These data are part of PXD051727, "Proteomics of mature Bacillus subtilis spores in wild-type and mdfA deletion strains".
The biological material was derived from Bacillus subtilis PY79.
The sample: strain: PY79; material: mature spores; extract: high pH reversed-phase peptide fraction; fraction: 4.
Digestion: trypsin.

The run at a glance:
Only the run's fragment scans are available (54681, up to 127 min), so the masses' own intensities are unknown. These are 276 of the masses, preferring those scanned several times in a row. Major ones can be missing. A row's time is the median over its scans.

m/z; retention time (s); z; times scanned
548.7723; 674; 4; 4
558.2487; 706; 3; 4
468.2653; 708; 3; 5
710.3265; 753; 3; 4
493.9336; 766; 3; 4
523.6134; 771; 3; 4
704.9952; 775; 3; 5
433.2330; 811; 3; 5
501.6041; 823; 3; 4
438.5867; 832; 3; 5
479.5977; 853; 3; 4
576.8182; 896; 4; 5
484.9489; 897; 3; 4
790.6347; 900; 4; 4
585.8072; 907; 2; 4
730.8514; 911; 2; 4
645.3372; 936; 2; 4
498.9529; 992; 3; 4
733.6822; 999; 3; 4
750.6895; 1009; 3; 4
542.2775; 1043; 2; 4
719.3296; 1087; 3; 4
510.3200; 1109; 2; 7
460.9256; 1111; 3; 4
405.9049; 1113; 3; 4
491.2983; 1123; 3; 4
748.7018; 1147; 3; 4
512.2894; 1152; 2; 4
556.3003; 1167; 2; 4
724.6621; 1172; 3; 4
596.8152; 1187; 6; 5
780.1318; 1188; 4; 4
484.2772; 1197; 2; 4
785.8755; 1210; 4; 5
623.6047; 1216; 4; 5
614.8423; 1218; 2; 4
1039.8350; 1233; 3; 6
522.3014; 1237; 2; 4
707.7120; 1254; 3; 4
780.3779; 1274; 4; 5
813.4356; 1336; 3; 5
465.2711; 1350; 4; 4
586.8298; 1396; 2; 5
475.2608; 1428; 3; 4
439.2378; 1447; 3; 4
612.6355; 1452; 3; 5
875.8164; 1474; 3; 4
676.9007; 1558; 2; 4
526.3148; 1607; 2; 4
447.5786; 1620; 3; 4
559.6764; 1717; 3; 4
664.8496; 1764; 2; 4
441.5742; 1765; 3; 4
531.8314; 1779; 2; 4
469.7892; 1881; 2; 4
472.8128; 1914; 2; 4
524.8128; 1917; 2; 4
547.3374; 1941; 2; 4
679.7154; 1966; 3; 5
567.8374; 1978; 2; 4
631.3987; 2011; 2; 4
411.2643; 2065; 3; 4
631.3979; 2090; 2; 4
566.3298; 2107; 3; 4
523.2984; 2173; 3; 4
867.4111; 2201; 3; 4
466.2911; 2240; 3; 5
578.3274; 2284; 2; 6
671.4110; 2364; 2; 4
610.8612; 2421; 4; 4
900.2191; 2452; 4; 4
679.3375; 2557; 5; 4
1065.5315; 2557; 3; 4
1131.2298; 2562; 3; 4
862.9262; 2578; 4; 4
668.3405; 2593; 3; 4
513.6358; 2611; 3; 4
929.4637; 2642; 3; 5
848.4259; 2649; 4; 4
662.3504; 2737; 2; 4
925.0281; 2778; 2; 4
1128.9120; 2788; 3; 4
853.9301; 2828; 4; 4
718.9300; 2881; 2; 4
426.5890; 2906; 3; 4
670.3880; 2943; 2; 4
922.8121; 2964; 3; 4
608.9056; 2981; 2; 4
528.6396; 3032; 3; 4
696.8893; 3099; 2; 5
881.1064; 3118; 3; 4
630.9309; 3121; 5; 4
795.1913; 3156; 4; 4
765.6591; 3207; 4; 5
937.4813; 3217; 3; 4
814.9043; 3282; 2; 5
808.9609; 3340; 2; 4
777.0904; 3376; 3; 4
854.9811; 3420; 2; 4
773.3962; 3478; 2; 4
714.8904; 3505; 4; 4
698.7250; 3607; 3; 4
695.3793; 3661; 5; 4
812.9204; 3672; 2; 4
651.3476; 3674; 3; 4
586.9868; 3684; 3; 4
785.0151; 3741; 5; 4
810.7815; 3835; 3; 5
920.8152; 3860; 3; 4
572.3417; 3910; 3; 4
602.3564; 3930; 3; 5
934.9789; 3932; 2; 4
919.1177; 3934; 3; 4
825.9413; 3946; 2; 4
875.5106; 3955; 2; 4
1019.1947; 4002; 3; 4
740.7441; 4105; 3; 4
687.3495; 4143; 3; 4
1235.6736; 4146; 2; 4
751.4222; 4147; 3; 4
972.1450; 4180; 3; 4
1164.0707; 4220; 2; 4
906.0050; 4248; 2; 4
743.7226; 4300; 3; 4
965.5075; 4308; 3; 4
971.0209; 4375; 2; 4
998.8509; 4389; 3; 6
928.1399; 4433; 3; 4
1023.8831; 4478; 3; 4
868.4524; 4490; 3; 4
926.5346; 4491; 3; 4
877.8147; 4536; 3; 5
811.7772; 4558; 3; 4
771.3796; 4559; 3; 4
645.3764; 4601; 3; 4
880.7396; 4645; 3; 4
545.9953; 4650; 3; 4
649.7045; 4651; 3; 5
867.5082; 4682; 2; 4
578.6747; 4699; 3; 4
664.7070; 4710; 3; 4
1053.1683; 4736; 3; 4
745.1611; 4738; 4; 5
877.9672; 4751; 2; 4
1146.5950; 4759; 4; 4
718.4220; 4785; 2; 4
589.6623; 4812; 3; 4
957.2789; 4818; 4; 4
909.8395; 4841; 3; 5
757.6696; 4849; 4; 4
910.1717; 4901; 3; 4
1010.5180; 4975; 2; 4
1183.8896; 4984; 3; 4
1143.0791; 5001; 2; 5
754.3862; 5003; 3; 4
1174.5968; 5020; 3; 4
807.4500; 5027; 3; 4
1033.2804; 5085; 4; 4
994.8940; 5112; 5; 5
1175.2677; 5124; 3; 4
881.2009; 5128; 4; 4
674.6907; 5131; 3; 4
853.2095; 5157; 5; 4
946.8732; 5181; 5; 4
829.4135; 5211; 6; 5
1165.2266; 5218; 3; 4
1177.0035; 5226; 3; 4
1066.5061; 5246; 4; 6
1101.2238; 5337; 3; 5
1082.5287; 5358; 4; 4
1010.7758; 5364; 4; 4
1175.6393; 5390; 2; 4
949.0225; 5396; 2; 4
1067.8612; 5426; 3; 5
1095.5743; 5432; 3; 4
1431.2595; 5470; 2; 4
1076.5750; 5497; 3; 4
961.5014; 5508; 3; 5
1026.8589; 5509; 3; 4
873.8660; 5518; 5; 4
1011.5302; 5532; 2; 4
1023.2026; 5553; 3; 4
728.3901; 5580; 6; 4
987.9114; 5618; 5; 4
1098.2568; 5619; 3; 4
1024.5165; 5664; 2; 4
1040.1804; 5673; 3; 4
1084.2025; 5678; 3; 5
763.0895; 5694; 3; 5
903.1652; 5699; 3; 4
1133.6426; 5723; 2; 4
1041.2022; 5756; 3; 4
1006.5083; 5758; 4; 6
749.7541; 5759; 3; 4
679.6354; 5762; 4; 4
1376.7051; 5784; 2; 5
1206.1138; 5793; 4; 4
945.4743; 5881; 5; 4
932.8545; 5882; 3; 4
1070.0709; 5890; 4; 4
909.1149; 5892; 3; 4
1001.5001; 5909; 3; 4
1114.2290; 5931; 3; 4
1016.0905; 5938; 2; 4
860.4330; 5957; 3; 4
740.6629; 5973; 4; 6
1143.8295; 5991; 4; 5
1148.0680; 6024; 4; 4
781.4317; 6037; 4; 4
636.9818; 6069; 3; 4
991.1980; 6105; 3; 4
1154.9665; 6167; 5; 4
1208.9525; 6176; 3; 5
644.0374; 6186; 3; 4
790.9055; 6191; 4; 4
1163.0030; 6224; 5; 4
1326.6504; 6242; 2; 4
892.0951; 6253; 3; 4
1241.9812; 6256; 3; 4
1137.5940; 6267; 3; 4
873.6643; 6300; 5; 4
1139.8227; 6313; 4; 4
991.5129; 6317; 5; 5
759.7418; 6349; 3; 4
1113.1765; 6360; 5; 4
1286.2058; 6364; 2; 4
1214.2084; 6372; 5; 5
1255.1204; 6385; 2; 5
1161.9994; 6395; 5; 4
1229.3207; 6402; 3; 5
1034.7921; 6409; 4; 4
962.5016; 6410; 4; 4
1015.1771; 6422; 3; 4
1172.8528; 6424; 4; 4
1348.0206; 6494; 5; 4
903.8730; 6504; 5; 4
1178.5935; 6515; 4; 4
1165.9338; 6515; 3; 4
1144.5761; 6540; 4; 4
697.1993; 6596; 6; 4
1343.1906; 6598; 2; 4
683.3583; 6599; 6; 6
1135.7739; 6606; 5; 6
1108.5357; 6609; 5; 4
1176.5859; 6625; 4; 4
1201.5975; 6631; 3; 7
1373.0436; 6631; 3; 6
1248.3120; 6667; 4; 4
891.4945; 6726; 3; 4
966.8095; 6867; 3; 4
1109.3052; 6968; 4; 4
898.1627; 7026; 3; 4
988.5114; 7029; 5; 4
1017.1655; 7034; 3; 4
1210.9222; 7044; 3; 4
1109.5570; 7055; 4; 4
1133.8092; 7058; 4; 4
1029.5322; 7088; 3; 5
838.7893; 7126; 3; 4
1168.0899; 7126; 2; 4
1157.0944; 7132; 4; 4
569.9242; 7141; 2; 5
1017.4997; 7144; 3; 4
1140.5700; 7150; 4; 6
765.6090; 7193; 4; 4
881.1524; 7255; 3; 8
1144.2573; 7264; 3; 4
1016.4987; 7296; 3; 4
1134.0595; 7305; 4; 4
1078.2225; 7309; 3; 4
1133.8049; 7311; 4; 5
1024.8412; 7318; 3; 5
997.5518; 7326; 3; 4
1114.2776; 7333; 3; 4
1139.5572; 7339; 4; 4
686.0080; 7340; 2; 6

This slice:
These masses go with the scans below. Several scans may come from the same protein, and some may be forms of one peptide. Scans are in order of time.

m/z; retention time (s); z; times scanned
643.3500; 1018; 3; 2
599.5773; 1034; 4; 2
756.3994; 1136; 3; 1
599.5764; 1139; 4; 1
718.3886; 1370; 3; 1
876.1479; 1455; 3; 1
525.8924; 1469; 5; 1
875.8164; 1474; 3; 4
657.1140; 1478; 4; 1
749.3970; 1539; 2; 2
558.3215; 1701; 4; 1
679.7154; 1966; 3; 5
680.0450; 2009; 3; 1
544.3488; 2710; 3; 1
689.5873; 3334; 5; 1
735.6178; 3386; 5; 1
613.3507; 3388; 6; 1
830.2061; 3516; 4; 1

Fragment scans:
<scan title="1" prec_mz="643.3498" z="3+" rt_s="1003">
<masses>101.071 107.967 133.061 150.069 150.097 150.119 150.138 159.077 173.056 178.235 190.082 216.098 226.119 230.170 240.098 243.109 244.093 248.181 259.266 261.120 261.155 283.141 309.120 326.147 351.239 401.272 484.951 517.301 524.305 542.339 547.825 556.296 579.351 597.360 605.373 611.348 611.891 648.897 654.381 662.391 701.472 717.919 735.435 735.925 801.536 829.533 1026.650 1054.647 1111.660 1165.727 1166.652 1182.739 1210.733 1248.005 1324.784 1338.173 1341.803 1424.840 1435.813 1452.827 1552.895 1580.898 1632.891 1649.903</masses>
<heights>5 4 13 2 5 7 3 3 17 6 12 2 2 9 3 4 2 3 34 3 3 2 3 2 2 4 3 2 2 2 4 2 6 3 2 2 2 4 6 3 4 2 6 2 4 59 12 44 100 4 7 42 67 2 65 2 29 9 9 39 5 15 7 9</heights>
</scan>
Candidate peptides: {"(tmt)-NK(tmt)QPQGVNQQSAGN": "99%"}
Labelled peaks: Imm-Q (101.071), y1 (133.061), int. SA (159.077), y2-NH3 (173.056), y2 (190.082), int. QS (216.098), int. QP (226.119), cleaved tag (230.170), y3-H2O (243.109), y3-NH3 (244.093), y3 (261.120), int. PQG (283.141), b2²⁺ (351.239), b6-NH3²⁺ (547.825), b7-NH3²⁺ (597.360), b8-NH3²⁺ (654.381), b2 (701.472), b9-H2O²⁺ (717.919), a3 (801.536), b3 (829.533), a5 (1026.650), b5 (1054.647), b6 (1111.660), a7 (1182.739), b7 (1210.733), b8 (1324.784), a9 (1424.840), b9-NH3 (1435.813), b9 (1452.827), a10 (1552.895), b10 (1580.898), b11-H2O (1649.903)

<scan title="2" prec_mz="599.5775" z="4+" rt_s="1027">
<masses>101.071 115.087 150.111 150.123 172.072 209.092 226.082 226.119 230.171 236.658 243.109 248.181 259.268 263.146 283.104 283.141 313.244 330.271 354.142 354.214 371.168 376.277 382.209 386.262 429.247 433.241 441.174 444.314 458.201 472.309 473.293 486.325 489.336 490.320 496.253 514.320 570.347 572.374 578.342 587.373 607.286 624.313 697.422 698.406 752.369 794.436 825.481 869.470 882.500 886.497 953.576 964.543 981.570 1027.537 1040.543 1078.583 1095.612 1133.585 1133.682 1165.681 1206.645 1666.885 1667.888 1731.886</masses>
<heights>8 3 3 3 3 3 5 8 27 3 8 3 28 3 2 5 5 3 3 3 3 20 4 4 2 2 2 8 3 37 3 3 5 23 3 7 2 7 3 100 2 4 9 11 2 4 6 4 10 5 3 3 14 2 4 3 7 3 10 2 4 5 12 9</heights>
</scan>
Candidate peptides: {"NK(tmt)QPQGVNQQSAGNQPNK(tmt)": "99%"}
Labelled peaks: Imm-Q (101.071), int. GN (172.072), int. QP (226.119), cleaved tag (230.171), b2²⁺ (236.658), int. NQ (243.109), int. PQG (283.141), int. NQQ (371.168), y1 (376.277), int. PQGV (382.209), b6-NH3²⁺ (433.241), a2 (444.314), int. NQQS (458.201), b2 (472.309), y2-NH3 (473.293), int. K(tmt)Q (486.325), y2 (490.320), int. PQGVN (496.253), y3-NH3 (570.347), a3 (572.374), y3 (587.373), int. PQGVNQ (624.313), b4 (697.422), y4-NH3 (698.406), b5 (825.481), y6-NH3 (869.470), b6 (882.500), y6 (886.497), a7 (953.576), b7-NH3 (964.543), b7 (981.570), y8-NH3 (1027.537), b8-NH3 (1078.583), b8 (1095.612), b9-NH3 (1206.645)

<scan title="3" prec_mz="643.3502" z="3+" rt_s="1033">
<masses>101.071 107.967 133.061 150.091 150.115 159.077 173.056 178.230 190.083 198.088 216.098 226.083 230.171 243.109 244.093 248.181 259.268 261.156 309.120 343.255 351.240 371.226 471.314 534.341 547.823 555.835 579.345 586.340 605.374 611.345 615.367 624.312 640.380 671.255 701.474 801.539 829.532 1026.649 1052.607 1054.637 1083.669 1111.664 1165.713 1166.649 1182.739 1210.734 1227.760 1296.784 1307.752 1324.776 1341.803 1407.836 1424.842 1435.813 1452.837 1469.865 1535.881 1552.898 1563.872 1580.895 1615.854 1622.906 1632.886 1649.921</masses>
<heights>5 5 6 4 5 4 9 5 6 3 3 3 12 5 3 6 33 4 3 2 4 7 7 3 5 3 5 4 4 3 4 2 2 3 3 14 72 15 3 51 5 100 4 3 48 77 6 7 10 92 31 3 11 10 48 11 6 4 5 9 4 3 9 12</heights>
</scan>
The same precursor as scan 1. Recurring here: scan 1's b5, b6, b7, b8, b9, b10, y1 and y2.
Candidate peptides: {"(tmt)-NK(tmt)QPQGVNQQSAGN": "99%"}
Labelled peaks: Imm-Q (101.071), y1 (133.061), int. SA (159.077), y2-NH3 (173.056), y2 (190.083), int. QS-H2O (198.088), int. QS (216.098), cleaved tag (230.171), y3-H2O (243.109), y3-NH3 (244.093), b2²⁺ (351.240), b6-NH3²⁺ (547.823), int. PQGVNQ (624.312), b2 (701.474), a3 (801.539), b3 (829.532), a5 (1026.649), b5 (1054.637), a6 (1083.669), b6 (1111.664), a7 (1182.739), b7 (1210.734), a8 (1296.784), b8-NH3 (1307.752), b8 (1324.776), a9 (1424.842), b9-NH3 (1435.813), b9 (1452.837), a10 (1552.898), b10-NH3 (1563.872), b10 (1580.895), b11-H2O (1649.921)

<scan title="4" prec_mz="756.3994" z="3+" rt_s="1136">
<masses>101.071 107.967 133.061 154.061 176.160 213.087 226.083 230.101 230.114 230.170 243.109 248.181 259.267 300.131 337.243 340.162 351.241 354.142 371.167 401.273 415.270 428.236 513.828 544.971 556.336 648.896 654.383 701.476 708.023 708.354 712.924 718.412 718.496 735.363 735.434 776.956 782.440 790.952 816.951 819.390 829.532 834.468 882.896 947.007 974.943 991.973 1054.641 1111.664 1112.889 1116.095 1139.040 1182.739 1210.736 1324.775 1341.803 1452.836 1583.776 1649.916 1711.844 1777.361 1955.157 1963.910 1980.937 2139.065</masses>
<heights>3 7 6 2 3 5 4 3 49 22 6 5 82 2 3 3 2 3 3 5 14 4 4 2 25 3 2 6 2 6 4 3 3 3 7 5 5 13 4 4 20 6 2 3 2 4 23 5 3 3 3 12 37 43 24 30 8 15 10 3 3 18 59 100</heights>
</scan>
Against scan 3, the neutral mass is about 339.15 Da heavier. The peaks in common include scan 3's b2²⁺, b3, b5, b6, b7, b8, b9 and y1.
Candidate peptides: {"(tmt)-NK(tmt)QPQGVNQQSAGNQPN": "99%"}
Labelled peaks: Imm-Q (101.071), y1 (133.061), y2-NH3 (213.087), y2 (230.114), cleaved tag (230.170), int. NQ (243.109), int. GNQ (300.131), y3-H2O (340.162), b2²⁺ (351.241), int. NQQ (371.167), b3²⁺ (415.270), b6²⁺ (556.336), b8-NH3²⁺ (654.383), b2 (701.476), b9-NH3²⁺ (718.412), b10-NH3²⁺ (782.440), b10²⁺ (790.952), b3 (829.532), b11²⁺ (834.468), b14-NH3²⁺ (947.007), b5 (1054.641), b6 (1111.664), a7 (1182.739), b7 (1210.736), b8 (1324.775), b9 (1452.836), b11-H2O (1649.916)

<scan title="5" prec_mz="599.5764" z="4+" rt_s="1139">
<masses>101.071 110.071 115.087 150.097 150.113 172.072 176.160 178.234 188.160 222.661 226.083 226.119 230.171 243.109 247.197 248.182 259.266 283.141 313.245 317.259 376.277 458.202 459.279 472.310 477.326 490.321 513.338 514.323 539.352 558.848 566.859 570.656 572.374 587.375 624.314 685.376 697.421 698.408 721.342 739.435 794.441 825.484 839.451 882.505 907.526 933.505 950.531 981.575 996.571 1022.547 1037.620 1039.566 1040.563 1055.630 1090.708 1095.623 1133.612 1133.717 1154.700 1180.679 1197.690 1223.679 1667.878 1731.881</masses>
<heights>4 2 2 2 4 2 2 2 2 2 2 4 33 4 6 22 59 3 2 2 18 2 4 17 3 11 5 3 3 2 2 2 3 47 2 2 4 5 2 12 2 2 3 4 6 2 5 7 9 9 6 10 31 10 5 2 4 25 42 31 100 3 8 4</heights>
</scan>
Same precursor as scan 2, but 2 min later. Recurring here: that scan's b4, b5, b6, b7, b8, y1, y2 and y3.
Candidate peptides: {"NK(tmt)QPQGVNQQSAGNQPNK(tmt)": "99%"}
Labelled peaks: Imm-Q (101.071), cleaved tag (230.171), y1 (376.277), b2 (472.310), y2 (490.321), a3 (572.374), y3 (587.375), b4 (697.421), y4-NH3 (698.408), b5 (825.484), b6 (882.505), b7 (981.575), b8 (1095.623), b9 (1223.679)

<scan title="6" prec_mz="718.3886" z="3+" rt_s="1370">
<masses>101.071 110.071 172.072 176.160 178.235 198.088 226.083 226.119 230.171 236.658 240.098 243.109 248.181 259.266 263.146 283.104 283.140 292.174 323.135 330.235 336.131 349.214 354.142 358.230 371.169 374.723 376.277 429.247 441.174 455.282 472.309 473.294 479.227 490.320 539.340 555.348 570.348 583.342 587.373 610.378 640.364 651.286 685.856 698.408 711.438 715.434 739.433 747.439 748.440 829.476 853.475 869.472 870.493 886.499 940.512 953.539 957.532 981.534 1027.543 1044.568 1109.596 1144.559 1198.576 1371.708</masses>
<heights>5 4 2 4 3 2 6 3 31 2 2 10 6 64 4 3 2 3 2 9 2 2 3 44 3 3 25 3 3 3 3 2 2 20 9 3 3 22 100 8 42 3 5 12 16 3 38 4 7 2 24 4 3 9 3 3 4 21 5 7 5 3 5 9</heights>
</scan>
Compared with scan 5, the neutral mass is about 242.13 Da lighter. The peaks in common include that scan's y1, y2 and y3. Moved by the same mass: scan 5's b4 to 455.282 (b2 here), b5 to 583.342 (b3 here), b6 to 640.364 (b4 here), b7 to 739.433 (b5 here), b8 to 853.475 (b6 here).
Candidate peptides: {"(tmt)-QPQGVNQQSAGNQPNK(tmt)": "99%"}
Labelled peaks: Imm-Q (101.071), int. GN (172.072), int. PQ (226.119), cleaved tag (230.171), int. NQ (243.109), int. PQG (283.140), a1 (330.235), b1 (358.230), int. NQQ (371.169), y1 (376.277), b2 (455.282), y2-H2O (472.309), y2-NH3 (473.294), y2 (490.320), a3 (555.348), y3-NH3 (570.348), b3 (583.342), y3 (587.373), b4 (640.364), y4-NH3 (698.408), a5 (711.438), y4 (715.434), b5 (739.433), y5 (829.476), b6 (853.475), y6-NH3 (869.472), y6 (886.499), y7-NH3 (940.512), a7 (953.539), y7 (957.532), b7 (981.534), y8-NH3 (1027.543), y8 (1044.568), b8 (1109.596)

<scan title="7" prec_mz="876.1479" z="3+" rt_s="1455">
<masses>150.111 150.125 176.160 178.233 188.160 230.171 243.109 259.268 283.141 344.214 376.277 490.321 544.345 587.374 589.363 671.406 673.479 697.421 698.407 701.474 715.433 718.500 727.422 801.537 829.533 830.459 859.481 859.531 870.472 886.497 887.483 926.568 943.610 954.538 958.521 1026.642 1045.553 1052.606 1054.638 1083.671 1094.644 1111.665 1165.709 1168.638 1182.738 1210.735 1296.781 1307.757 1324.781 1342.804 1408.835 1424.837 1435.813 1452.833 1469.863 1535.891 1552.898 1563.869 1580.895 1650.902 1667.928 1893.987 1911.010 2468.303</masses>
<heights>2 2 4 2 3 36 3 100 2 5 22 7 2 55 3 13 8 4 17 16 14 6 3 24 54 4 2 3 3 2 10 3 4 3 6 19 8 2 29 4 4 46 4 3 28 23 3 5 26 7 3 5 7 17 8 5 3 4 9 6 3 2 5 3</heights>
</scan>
Compared with scan 2, this peptide measures about 231.14 Da heavier. Recurring here: scan 2's y1, y2 and y3.
Candidate peptides: {"(tmt)-NK(tmt)QPQGVNQQ(deam)SAGN(deam)QPNK(tmt)": "70%", "(tmt)-NK(tmt)QPQGVNQ(deam)QSAGN(deam)QPNK(tmt)": "25%"}
The site of the modification is ambiguous.
Labelled peaks, taking the likeliest candidate: cleaved tag (230.171), int. NQ (243.109), int. PQG (283.141), b1 (344.214), y1 (376.277), y2 (490.321), y3 (587.374), a2 (673.479), y4-H2O (697.421), y4-NH3 (698.407), b2 (701.474), y4 (715.433), a3 (801.537), b3 (829.533), y5 (830.459), b12²⁺ (870.472), y6 (887.483), y7 (958.521), y8 (1045.553), b5 (1054.638), a6 (1083.671), b6-NH3 (1094.644), b6 (1111.665), a7 (1182.738), b7 (1210.735), a8 (1296.781), b8-NH3 (1307.757), b8 (1324.781), a9 (1424.837), b9-NH3 (1435.813), b9 (1452.833), b10-H2O (1563.869), b11-H2O (1650.902), b14-H2O (1893.987)

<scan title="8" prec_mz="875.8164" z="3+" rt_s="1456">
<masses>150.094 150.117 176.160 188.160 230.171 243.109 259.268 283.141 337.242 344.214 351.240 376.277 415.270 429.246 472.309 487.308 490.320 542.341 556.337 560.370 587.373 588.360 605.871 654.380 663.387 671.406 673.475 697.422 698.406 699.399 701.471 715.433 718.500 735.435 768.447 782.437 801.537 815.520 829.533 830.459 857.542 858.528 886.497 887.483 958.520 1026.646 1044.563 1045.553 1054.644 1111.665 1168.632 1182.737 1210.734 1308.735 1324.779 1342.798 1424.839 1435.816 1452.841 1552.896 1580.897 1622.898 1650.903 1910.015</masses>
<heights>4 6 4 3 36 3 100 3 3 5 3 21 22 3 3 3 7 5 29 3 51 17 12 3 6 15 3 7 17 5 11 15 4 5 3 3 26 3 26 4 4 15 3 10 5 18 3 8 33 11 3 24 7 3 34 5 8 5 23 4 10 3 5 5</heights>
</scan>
Against scan 2, the neutral mass is about 230.15 Da heavier. The peaks in common include scan 2's y1, y2 and y3.
Candidate peptides: {"(tmt)-NK(tmt)QPQGVNQQSAGN(deam)QPNK(tmt)": "99%"}
Labelled peaks: cleaved tag (230.171), int. NQ (243.109), int. PQG (283.141), b1 (344.214), b2²⁺ (351.240), y1 (376.277), b3²⁺ (415.270), y2-H2O (472.309), y2 (490.320), b6²⁺ (556.337), y3 (587.373), b7²⁺ (605.871), b8-NH3²⁺ (654.380), a2 (673.475), y4-H2O (697.422), y4-NH3 (698.406), b2 (701.471), y4 (715.433), b10-NH3²⁺ (782.437), a3 (801.537), b3 (829.533), y5 (830.459), y6 (887.483), y7 (958.520), a5 (1026.646), y8 (1045.553), b5 (1054.644), b6 (1111.665), a7 (1182.737), b7 (1210.734), b8 (1324.779), a9 (1424.839), b9-NH3 (1435.816), b9 (1452.841), a10 (1552.896), b10 (1580.897), b11-NH3 (1650.903)

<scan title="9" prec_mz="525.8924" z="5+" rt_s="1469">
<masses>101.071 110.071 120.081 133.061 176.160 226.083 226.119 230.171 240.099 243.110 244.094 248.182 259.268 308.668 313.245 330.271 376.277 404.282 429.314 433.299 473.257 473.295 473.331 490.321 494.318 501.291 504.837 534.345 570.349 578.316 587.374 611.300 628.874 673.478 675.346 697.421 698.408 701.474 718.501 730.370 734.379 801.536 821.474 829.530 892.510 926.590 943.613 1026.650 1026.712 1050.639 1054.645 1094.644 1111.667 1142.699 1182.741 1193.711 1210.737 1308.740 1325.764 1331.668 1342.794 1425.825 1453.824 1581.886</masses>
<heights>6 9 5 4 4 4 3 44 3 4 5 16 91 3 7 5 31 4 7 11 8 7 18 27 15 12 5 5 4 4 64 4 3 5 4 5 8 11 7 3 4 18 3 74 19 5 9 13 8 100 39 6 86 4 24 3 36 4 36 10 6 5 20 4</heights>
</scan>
The same neutral mass as scan 8, in a different charge state and at about the same time. A modification may sit on another residue here, which would move the fragments between the two sites. The peaks in common include that scan's b2, b3, b5, b6, b7, y1, y2 and y3.
Candidate peptides: {"(tmt)-NK(tmt)QPQGVN(deam)QQSAGNQPNK(tmt)": "98%"}
Labelled peaks: Imm-Q (101.071), int. QP (226.119), cleaved tag (230.171), int. NQ (243.110), int. N(deam)Q (244.094), y1 (376.277), y2-NH3 (473.295), y2 (490.321), y3-NH3 (570.349), y3 (587.374), a2 (673.478), y4-H2O (697.421), y4-NH3 (698.408), b2 (701.474), a3 (801.536), b3 (829.530), b4 (926.590), a5 (1026.650), b5 (1054.645), b6-NH3 (1094.644), b6 (1111.667), a7 (1182.741), b7-NH3 (1193.711), b7 (1210.737), b8-NH3 (1308.740), b8 (1325.764), a9 (1425.825), b9 (1453.824), b10 (1581.886)

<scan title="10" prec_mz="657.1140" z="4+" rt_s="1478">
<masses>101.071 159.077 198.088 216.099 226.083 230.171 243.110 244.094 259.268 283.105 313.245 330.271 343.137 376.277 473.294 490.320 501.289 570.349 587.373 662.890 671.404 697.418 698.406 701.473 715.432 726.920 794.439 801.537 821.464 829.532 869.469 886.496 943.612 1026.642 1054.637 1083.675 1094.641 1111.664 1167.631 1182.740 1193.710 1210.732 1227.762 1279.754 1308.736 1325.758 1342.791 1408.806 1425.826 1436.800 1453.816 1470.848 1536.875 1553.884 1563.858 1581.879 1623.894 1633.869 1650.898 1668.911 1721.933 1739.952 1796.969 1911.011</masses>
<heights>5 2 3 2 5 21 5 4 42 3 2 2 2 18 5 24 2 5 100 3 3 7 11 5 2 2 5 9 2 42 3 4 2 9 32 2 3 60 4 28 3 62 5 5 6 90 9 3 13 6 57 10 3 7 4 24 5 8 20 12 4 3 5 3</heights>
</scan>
Candidate peptides: {"(tmt)-NK(tmt)QPQGVN(deam)QQSAGNQPNK(tmt)": "45%", "(tmt)-NK(tmt)QPQGVNQQ(deam)SAGNQPNK(tmt)": "40%", "(tmt)-NK(tmt)QPQGVNQ(deam)QSAGNQPNK(tmt)": "15%"}
The site of the modification is ambiguous.
Labelled peaks, taking the likeliest candidate: Imm-Q (101.071), int. SA (159.077), int. QS-H2O (198.088), int. QS (216.099), cleaved tag (230.171), int. NQ (243.110), int. N(deam)Q (244.094), y1 (376.277), y2-NH3 (473.294), y2 (490.320), y3-NH3 (570.349), y3 (587.373), y4-H2O (697.418), y4-NH3 (698.406), b2 (701.473), y4 (715.432), a3 (801.537), b3 (829.532), y6-NH3 (869.469), y6 (886.496), a5 (1026.642), b5 (1054.637), a6 (1083.675), b6-NH3 (1094.641), b6 (1111.664), a7 (1182.740), b7-NH3 (1193.710), b7 (1210.732), b8-NH3 (1308.736), b8 (1325.758), a9 (1425.826), b9-NH3 (1436.800), b9 (1453.816), a10 (1553.884), b10-H2O (1563.858), b10 (1581.879), b11-H2O (1650.898), b11 (1668.911), b12-H2O (1721.933), b12 (1739.952), b13 (1796.969), b14 (1911.011)

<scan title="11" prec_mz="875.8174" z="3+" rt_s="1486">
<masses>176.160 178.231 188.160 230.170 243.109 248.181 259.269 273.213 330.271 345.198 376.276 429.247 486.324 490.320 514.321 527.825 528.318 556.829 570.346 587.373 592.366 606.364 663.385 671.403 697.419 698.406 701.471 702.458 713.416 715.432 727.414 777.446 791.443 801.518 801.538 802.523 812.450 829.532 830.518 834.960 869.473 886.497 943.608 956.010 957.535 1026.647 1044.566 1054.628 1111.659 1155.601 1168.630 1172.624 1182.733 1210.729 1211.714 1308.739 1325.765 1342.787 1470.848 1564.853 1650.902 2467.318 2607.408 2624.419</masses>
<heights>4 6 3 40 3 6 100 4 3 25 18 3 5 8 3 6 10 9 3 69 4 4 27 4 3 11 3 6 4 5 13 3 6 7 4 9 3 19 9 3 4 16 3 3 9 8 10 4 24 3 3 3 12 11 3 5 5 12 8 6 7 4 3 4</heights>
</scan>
Same precursor as scan 8. A modification may sit on another residue here, which would move the fragments between the two sites. Shared peaks include scan 8's y1, y2, y3 and y4.
Candidate peptides: {"(tmt)-N(deam)K(tmt)QPQGVNQQSAGNQPNK(tmt)": "95%"}
Labelled peaks: cleaved tag (230.170), int. NQ (243.109), b1 (345.198), y1 (376.276), int. K(tmt)Q (486.324), y2 (490.320), b5²⁺ (528.318), b6²⁺ (556.829), y3-NH3 (570.346), y3 (587.373), b7²⁺ (606.364), b8²⁺ (663.385), y4-H2O (697.419), y4-NH3 (698.406), b2 (702.458), y4 (715.432), b9²⁺ (727.414), b10²⁺ (791.443), a3 (802.523), y5-NH3 (812.450), b3 (830.518), b11²⁺ (834.960), y6-NH3 (869.473), y6 (886.497), b14²⁺ (956.010), y7 (957.535), y8 (1044.566), y9-NH3 (1155.601), y9 (1172.624), b7 (1211.714), b8-NH3 (1308.739), b8 (1325.765), b10-NH3 (1564.853), b11-H2O (1650.902)

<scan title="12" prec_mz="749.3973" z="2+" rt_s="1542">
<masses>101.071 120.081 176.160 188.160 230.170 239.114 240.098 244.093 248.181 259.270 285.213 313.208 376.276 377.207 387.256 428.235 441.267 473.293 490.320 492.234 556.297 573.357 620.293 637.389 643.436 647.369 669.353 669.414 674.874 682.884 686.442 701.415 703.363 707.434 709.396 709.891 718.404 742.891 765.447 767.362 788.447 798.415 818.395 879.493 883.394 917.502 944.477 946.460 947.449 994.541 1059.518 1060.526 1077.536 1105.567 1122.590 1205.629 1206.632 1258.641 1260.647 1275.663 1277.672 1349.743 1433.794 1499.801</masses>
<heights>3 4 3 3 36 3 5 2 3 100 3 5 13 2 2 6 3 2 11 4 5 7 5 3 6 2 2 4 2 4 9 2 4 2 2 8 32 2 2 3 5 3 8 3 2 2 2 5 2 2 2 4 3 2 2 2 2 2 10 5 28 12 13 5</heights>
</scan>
Candidate peptides: {"(tmt)-M(ox)QNNQFNK(tmt)": "90%"}
Labelled peaks: Imm-Q (101.071), Imm-F (120.081), cleaved tag (230.170), y1 (376.276), b1 (377.207), b2-CH4SO (441.267), y2-NH3 (473.293), y2 (490.320), y3 (637.389), b4-CH4SO (669.353), y4 (765.447), y5 (879.493), b6-CH4SO (944.477)

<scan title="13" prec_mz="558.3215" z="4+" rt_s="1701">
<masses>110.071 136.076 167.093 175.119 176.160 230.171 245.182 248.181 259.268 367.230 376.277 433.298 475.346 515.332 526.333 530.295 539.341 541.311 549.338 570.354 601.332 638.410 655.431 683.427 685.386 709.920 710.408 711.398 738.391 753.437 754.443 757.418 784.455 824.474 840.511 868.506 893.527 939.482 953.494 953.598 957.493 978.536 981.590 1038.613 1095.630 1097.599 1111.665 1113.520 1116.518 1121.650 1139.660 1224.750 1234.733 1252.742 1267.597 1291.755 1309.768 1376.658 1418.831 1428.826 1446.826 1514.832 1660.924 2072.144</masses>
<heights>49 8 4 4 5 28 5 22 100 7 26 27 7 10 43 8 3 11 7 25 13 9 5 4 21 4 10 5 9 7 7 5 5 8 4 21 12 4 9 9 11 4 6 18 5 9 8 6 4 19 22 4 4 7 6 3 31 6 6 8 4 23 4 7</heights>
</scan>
Candidate peptides: {"(tmt)-IRPPVVTIM(ox)GHVDHGK(tmt)": "45%"}
Labelled peaks: Imm-H (110.071), cleaved tag (230.171), y1 (376.277), y2 (433.298), y3 (570.354), y4 (685.386), y5 (784.455), y7 (978.536), b9-H2O (1234.733), b9 (1252.742), b10-H2O (1291.755), b10 (1309.768), b11-H2O (1428.826), b11 (1446.826), b13 (1660.924)

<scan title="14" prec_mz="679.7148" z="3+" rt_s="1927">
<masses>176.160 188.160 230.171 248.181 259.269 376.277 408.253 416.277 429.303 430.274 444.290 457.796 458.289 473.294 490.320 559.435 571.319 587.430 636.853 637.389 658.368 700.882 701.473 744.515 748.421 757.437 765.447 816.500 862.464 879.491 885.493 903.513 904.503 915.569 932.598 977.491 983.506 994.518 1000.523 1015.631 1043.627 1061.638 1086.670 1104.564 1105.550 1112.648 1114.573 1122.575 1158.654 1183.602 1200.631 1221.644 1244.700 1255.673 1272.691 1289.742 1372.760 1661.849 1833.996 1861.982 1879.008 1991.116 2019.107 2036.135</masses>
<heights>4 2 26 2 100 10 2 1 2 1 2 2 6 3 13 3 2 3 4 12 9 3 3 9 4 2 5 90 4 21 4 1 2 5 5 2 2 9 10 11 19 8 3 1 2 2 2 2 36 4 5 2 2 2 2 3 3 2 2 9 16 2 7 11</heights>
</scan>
Candidate peptides: {"(tmt)-K(tmt)NDVQN(deam)NQFNK(tmt)": "99%"}
Labelled peaks: cleaved tag (230.171), y1 (376.277), b4²⁺ (458.289), y2-NH3 (473.294), y2 (490.320), a1 (559.435), b6-NH3²⁺ (571.319), b1 (587.430), b7²⁺ (636.853), y3 (637.389), b8²⁺ (700.882), b2 (701.473), y4-NH3 (748.421), y4 (765.447), b3 (816.500), y5-NH3 (862.464), y5 (879.491), b4 (915.569), y6-NH3 (977.491), y6 (994.518), a5 (1015.631), b5 (1043.627), y7-NH3 (1105.550), y7 (1122.575), b6 (1158.654), y8 (1221.644), a7 (1244.700), b7-NH3 (1255.673), b7 (1272.691)

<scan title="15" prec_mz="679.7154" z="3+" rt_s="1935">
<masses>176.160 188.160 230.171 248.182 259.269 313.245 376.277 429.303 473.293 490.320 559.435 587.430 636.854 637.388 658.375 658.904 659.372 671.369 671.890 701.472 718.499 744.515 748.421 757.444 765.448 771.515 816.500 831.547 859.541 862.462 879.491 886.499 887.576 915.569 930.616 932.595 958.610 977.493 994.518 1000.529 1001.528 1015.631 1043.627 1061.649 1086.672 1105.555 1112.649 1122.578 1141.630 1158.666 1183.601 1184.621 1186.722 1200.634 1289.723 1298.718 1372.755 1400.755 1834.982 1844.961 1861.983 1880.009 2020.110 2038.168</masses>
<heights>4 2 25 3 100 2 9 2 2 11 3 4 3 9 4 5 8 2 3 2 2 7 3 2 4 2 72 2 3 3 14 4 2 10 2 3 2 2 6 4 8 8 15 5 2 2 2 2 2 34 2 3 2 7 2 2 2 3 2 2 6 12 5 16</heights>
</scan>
The same precursor as scan 14 and at about the same time. The peaks in common include that scan's b7²⁺, y1, y2, y3, y4, y5, y6 and y7.
Candidate peptides: {"(tmt)-K(tmt)NDVQN(deam)NQFNK(tmt)": "99%"}
Labelled peaks: cleaved tag (230.171), y1 (376.277), y2-NH3 (473.293), y2 (490.320), a1 (559.435), b1 (587.430), b7²⁺ (636.854), y3 (637.388), b2 (701.472), y4-NH3 (748.421), y4 (765.448), b3 (816.500), y5-NH3 (862.462), y5 (879.491), a4 (887.576), b4 (915.569), y6-NH3 (977.493), y6 (994.518), a5 (1015.631), b5 (1043.627), y7-NH3 (1105.555), y7 (1122.578), b6-NH3 (1141.630), a8 (1372.755), b8 (1400.755)

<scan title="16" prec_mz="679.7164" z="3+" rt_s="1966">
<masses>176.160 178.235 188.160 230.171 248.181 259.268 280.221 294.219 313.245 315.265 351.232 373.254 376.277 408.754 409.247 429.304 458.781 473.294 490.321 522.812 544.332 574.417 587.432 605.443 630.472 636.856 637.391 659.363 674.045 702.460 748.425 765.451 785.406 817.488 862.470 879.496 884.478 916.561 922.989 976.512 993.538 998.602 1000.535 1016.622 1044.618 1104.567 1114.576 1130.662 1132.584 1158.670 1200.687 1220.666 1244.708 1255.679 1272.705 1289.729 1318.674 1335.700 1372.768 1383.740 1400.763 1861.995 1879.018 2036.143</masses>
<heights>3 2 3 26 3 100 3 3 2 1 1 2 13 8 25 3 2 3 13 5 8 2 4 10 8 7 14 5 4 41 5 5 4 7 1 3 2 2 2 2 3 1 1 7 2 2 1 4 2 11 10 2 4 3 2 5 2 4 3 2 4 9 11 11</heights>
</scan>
The same precursor as scan 15. A modification may sit on another residue here, which would move the fragments between the two sites. Shared peaks include scan 15's b1, b7²⁺, b8, y1, y2, y3, y4 and y5.
Candidate peptides: {"(tmt)-K(tmt)N(deam)DVQNNQFNK(tmt)": "99%"}
Labelled peaks: cleaved tag (230.171), b1²⁺ (294.219), y1 (376.277), b3²⁺ (409.247), b4²⁺ (458.781), y2-NH3 (473.294), y2 (490.321), b5²⁺ (522.812), b1 (587.432), b7²⁺ (636.856), y3 (637.391), precursor-NH3³⁺ (674.045), b2 (702.460), y4-NH3 (748.425), y4 (765.451), b3 (817.488), y5-NH3 (862.470), y5 (879.496), b4 (916.561), y6-NH3 (976.512), y6 (993.538), a5 (1016.622), b5 (1044.618), y7-NH3 (1104.567), a6 (1130.662), b6 (1158.670), y8 (1220.666), a7 (1244.708), b7-NH3 (1255.679), b7 (1272.705), y9-NH3 (1318.674), y9 (1335.700), a8 (1372.768), b8-NH3 (1383.740), b8 (1400.763)

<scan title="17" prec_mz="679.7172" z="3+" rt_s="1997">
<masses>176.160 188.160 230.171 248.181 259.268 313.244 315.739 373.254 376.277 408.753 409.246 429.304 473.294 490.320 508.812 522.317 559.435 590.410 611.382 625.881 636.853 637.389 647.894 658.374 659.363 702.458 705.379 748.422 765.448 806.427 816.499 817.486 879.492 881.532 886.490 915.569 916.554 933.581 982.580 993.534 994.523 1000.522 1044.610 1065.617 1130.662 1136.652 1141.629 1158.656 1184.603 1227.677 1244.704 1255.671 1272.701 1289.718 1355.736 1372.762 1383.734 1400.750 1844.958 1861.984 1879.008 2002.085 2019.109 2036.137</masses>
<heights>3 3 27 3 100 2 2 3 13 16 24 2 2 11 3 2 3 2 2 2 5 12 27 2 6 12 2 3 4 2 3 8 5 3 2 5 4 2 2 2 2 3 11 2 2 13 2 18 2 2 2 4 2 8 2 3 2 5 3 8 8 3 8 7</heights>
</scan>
The same precursor as scan 16. The peaks in common include that scan's b7²⁺, b8, y1, y2, y3, y4, y5 and y6.
Candidate peptides: {"(tmt)-K(tmt)N(deam)DVQNNQFNK(tmt)": "95%"}
Labelled peaks: cleaved tag (230.171), y1 (376.277), b3²⁺ (409.246), y2-NH3 (473.294), y2 (490.320), a1 (559.435), b7²⁺ (636.853), y3 (637.389), b2 (702.458), y4-NH3 (748.422), y4 (765.448), b3 (817.486), y5 (879.492), b4 (916.554), y6 (993.534), b5 (1044.610), a6 (1130.662), b6-NH3 (1141.629), b6 (1158.656), a7 (1244.704), b7-NH3 (1255.671), b7 (1272.701), a8 (1372.762), b8-NH3 (1383.734), b8 (1400.750)

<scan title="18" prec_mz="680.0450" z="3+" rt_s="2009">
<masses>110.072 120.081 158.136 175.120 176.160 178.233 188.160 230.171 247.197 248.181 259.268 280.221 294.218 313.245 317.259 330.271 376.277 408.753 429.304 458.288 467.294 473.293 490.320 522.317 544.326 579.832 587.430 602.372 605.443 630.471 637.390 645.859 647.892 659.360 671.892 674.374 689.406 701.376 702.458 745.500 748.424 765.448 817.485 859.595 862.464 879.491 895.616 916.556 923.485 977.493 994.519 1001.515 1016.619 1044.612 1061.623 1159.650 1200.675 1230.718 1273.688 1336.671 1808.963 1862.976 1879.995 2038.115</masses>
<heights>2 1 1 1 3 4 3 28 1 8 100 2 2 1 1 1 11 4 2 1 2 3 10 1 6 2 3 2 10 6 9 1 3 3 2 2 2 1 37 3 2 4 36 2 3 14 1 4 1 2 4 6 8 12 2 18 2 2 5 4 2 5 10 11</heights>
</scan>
Relative to scan 17, this peptide measures about 0.98 Da heavier. Shared peaks include scan 17's b3, b4, b5, y1, y2, y3, y4 and y5. Shifted by that mass: that scan's b6 to 1159.650, b7 to 1273.688, y6 to 994.519.
Candidate peptides: {"(tmt)-K(tmt)N(deam)DVQN(deam)NQFNK(tmt)": "98%"}
Labelled peaks: Imm-F (120.081), cleaved tag (230.171), b1²⁺ (294.218), y1 (376.277), y2-NH3 (473.293), y2 (490.320), b1 (587.430), y3 (637.390), precursor-NH3³⁺ (674.374), b8²⁺ (701.376), b2 (702.458), y4-NH3 (748.424), y4 (765.448), b3 (817.485), y5-NH3 (862.464), y5 (879.491), b4 (916.556), y6-NH3 (977.493), y6 (994.519), a5 (1016.619), b5 (1044.612), b6 (1159.650), b7 (1273.688), y9 (1336.671), precursor (2038.115)

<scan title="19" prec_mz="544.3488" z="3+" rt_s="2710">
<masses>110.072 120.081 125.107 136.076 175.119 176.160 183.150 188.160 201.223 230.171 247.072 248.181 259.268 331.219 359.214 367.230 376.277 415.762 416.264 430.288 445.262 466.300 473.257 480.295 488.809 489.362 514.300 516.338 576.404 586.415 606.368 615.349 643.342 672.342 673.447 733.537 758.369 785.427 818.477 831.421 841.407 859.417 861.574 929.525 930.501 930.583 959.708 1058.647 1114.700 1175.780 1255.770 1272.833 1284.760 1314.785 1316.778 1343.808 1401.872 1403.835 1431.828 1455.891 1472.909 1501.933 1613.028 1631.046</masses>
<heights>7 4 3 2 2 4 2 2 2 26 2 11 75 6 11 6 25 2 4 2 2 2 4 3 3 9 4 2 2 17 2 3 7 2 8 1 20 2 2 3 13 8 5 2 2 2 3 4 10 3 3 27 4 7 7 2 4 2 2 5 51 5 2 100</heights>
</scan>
Candidate peptides: {"(tmt)-EPSELIK(tmt)K(tmt)": "45%", "(tmt)-EPSEIIK(tmt)K(tmt)": "45%"}
I/L variants: identical fragment masses.
Labelled peaks, taking the likeliest candidate: cleaved tag (230.171), a1 (331.219), b1 (359.214), y1 (376.277), b4 (672.342), y2 (733.537), b5 (785.427), y4 (959.708), y6 (1175.780), b7 (1255.770), y7 (1272.833), precursor (1631.046)
Probably mixed in: (tmt)-HFEDTVSPIK(tmt)/3 at m/z 544.31, with y2 (489.362), b2 (514.300), y3 (586.415), b3 (643.342), y4 (673.447), b4 (758.369), b5 (859.417)

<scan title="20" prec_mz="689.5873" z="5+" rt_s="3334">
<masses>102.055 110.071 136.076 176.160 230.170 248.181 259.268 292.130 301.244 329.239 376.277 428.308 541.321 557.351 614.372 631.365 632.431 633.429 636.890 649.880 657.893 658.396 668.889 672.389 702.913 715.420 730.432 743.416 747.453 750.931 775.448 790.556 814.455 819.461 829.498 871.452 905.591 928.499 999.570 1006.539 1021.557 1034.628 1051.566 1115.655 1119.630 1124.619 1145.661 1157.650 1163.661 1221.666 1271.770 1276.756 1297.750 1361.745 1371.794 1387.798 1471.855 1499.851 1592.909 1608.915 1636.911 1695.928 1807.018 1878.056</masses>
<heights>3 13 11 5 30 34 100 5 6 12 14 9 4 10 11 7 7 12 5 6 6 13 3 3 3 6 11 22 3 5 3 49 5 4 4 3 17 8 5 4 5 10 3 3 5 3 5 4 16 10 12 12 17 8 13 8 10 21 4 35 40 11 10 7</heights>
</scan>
Candidate peptides: {"TK(tmt)VVEGEAGGITQHIGAYQIEENGK(tmt)K(tmt)": "45%"}
Labelled peaks: Imm-E (102.055), Imm-H (110.071), Imm-Y (136.076), b4²⁺ (329.239), y1 (376.277), y9-NH3²⁺ (775.448), y3 (790.556), y6-NH3 (1145.661), b10 (1157.650), y17-H2O²⁺ (1163.661), b12 (1371.794), a13 (1471.855), b13 (1499.851), a14 (1608.915), b14 (1636.911), b16 (1807.018), b17 (1878.056)

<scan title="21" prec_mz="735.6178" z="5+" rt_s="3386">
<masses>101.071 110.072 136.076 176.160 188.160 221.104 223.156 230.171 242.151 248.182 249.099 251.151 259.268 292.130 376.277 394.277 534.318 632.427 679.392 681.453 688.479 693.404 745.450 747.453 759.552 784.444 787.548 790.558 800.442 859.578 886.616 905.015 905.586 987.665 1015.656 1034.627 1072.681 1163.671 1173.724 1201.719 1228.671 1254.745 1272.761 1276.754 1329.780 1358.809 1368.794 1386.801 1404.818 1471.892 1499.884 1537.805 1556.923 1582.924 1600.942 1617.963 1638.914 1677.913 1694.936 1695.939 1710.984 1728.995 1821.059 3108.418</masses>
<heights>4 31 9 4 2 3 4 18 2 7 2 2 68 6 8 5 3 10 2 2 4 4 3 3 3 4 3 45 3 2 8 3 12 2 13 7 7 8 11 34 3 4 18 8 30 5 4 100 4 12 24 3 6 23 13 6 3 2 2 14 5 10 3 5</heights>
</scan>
Candidate peptides: {"(tmt)-TK(tmt)VVEGEAGGITQHIGAYQIEEN(deam)GK(tmt)K(tmt)": "99%"}
Labelled peaks: Imm-Q (101.071), Imm-H (110.072), Imm-Y (136.076), int. HI-CO (223.156), cleaved tag (230.171), int. QI (242.151), int. HI (251.151), int. YQ (292.130), y1 (376.277), b3²⁺ (394.277), b16³⁺ (679.392), b2 (688.479), a3 (759.552), y9²⁺ (784.444), b3 (787.548), y3 (790.558), b4 (886.616), y12²⁺ (905.015), y4 (905.586), a5 (987.665), b5 (1015.656), y5 (1034.627), b6 (1072.681), y6 (1163.671), a7 (1173.724), b7 (1201.719), y19-NH3²⁺ (1228.671), b8-H2O (1254.745), b8 (1272.761), y7 (1276.754), b9 (1329.780), a10 (1358.809), b10-H2O (1368.794), b10 (1386.801), y8 (1404.818), a11 (1471.892), b11 (1499.884), b12-H2O (1582.924), b12 (1600.942), y10 (1638.914), y11-H2O (1677.913), y11 (1695.939), b13-H2O (1710.984), b13 (1728.995)

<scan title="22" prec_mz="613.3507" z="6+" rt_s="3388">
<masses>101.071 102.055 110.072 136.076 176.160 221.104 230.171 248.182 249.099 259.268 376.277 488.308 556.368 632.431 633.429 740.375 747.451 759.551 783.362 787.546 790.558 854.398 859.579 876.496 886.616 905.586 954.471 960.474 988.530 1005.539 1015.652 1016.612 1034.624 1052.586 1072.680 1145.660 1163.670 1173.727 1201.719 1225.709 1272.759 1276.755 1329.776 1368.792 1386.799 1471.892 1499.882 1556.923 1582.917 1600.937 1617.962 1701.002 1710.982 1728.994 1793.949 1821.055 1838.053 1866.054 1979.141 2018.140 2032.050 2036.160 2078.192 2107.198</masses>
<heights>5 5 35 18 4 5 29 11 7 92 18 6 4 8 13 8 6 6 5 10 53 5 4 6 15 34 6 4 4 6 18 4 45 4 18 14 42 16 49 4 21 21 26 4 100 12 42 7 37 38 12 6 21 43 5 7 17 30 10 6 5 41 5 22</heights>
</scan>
Candidate peptides: {"(tmt)-TK(tmt)VVEGEAGGITQHIGAYQIEEN(deam)GK(tmt)K(tmt) via the M+1 peak": "90%"}
Labelled peaks: Imm-Q (101.071), Imm-E (102.055), Imm-H (110.072), Imm-Y (136.076), cleaved tag (230.171), y1 (376.277), a3 (759.551), b3 (787.546), y3 (790.558), b4 (886.616), y4 (905.586), b5 (1015.652), y5-H2O (1016.612), y5 (1034.624), b6 (1072.680), y6-H2O (1145.660), y6 (1163.670), a7 (1173.727), b7 (1201.719), b8 (1272.759), y7 (1276.755), b9 (1329.776), b10-H2O (1368.792), b10 (1386.799), a11 (1471.892), b11 (1499.882), b12-H2O (1582.917), b12 (1600.937), a13 (1701.002), b13-H2O (1710.982), b13 (1728.994), a14 (1838.053), b14 (1866.054), b15 (1979.141), b16-H2O (2018.140), b16 (2036.160), b17 (2107.198)

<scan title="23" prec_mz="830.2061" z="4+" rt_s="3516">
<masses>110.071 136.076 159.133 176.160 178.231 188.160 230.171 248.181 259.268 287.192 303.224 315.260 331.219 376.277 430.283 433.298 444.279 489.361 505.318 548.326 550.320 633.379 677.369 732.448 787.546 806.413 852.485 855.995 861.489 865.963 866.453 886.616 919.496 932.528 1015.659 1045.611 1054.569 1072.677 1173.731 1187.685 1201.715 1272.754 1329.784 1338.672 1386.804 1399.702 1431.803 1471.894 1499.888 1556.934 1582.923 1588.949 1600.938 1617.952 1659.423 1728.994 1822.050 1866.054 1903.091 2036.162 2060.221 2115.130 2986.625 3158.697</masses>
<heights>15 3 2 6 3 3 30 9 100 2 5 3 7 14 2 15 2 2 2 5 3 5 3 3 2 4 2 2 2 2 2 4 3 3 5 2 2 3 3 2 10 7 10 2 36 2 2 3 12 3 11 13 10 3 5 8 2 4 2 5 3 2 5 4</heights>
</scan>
Candidate peptides: {"(tmt)-TK(tmt)VVEGEAGGITQHIGAYQIEEN(deam)GK(tmt) via the M+1 peak": "90%"}
Labelled peaks: Imm-H (110.071), Imm-Y (136.076), cleaved tag (230.171), a1 (303.224), b1 (331.219), y1 (376.277), y2 (433.298), y3 (548.326), y4 (677.369), b3 (787.546), y5 (806.413), b13-H2O²⁺ (855.995), b4 (886.616), y6 (919.496), b5 (1015.659), b6 (1072.677), a7 (1173.731), b7 (1201.715), b8 (1272.754), b9 (1329.784), y10 (1338.672), b10 (1386.804), a11 (1471.894), b11 (1499.888), b12-H2O (1582.923), b12 (1600.938), b13 (1728.994), b14 (1866.054), b16 (2036.162)

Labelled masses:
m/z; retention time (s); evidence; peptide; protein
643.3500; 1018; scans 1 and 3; (tmt)-NK(tmt)QPQGVNQQSAGN; infB
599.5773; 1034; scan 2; NK(tmt)QPQGVNQQSAGNQPNK(tmt); infB
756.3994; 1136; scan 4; (tmt)-NK(tmt)QPQGVNQQSAGNQPN; infB
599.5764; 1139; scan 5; NK(tmt)QPQGVNQQSAGNQPNK(tmt); infB
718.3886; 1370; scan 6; (tmt)-QPQGVNQQSAGNQPNK(tmt); infB
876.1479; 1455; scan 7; (tmt)-NK(tmt)QPQGVNQQ(deam)SAGN(deam)QPNK(tmt) (site uncertain); infB
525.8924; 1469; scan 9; (tmt)-NK(tmt)QPQGVN(deam)QQSAGNQPNK(tmt); infB
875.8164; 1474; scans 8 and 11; (tmt)-NK(tmt)QPQGVNQQSAGN(deam)QPNK(tmt); infB
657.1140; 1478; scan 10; (tmt)-NK(tmt)QPQGVN(deam)QQSAGNQPNK(tmt) (site uncertain); infB
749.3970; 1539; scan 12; (tmt)-M(ox)QNNQFNK(tmt); a variant or close relative of infB
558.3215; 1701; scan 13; (tmt)-IRPPVVTIM(ox)GHVDHGK(tmt) (only a guess); infB, if the peptide is right
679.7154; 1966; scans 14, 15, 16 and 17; (tmt)-K(tmt)N(deam)DVQNNQFNK(tmt); infB
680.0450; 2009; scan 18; (tmt)-K(tmt)N(deam)DVQN(deam)NQFNK(tmt); infB
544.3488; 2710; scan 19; (tmt)-EPSELIK(tmt)K(tmt) (I or L uncertain); infB
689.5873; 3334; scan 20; TK(tmt)VVEGEAGGITQHIGAYQIEENGK(tmt)K(tmt) (only a guess); infB, if the peptide is right
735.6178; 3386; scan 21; (tmt)-TK(tmt)VVEGEAGGITQHIGAYQIEEN(deam)GK(tmt)K(tmt); infB
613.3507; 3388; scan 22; (tmt)-TK(tmt)VVEGEAGGITQHIGAYQIEEN(deam)GK(tmt)K(tmt) via the M+1 peak; infB
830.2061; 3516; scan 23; (tmt)-TK(tmt)VVEGEAGGITQHIGAYQIEEN(deam)GK(tmt) via the M+1 peak; infB

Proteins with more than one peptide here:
- Scans 1, 2, 3, 4, 5, 6, 7, 8, 9, 10, 11, 12, 14, 15, 16, 17, 18, 19, 21, 22 and 23: 9 peptides of Translation initiation factor IF-2 (infB, P17889) or of its close relatives. Scans 13 and 20 may belong here too.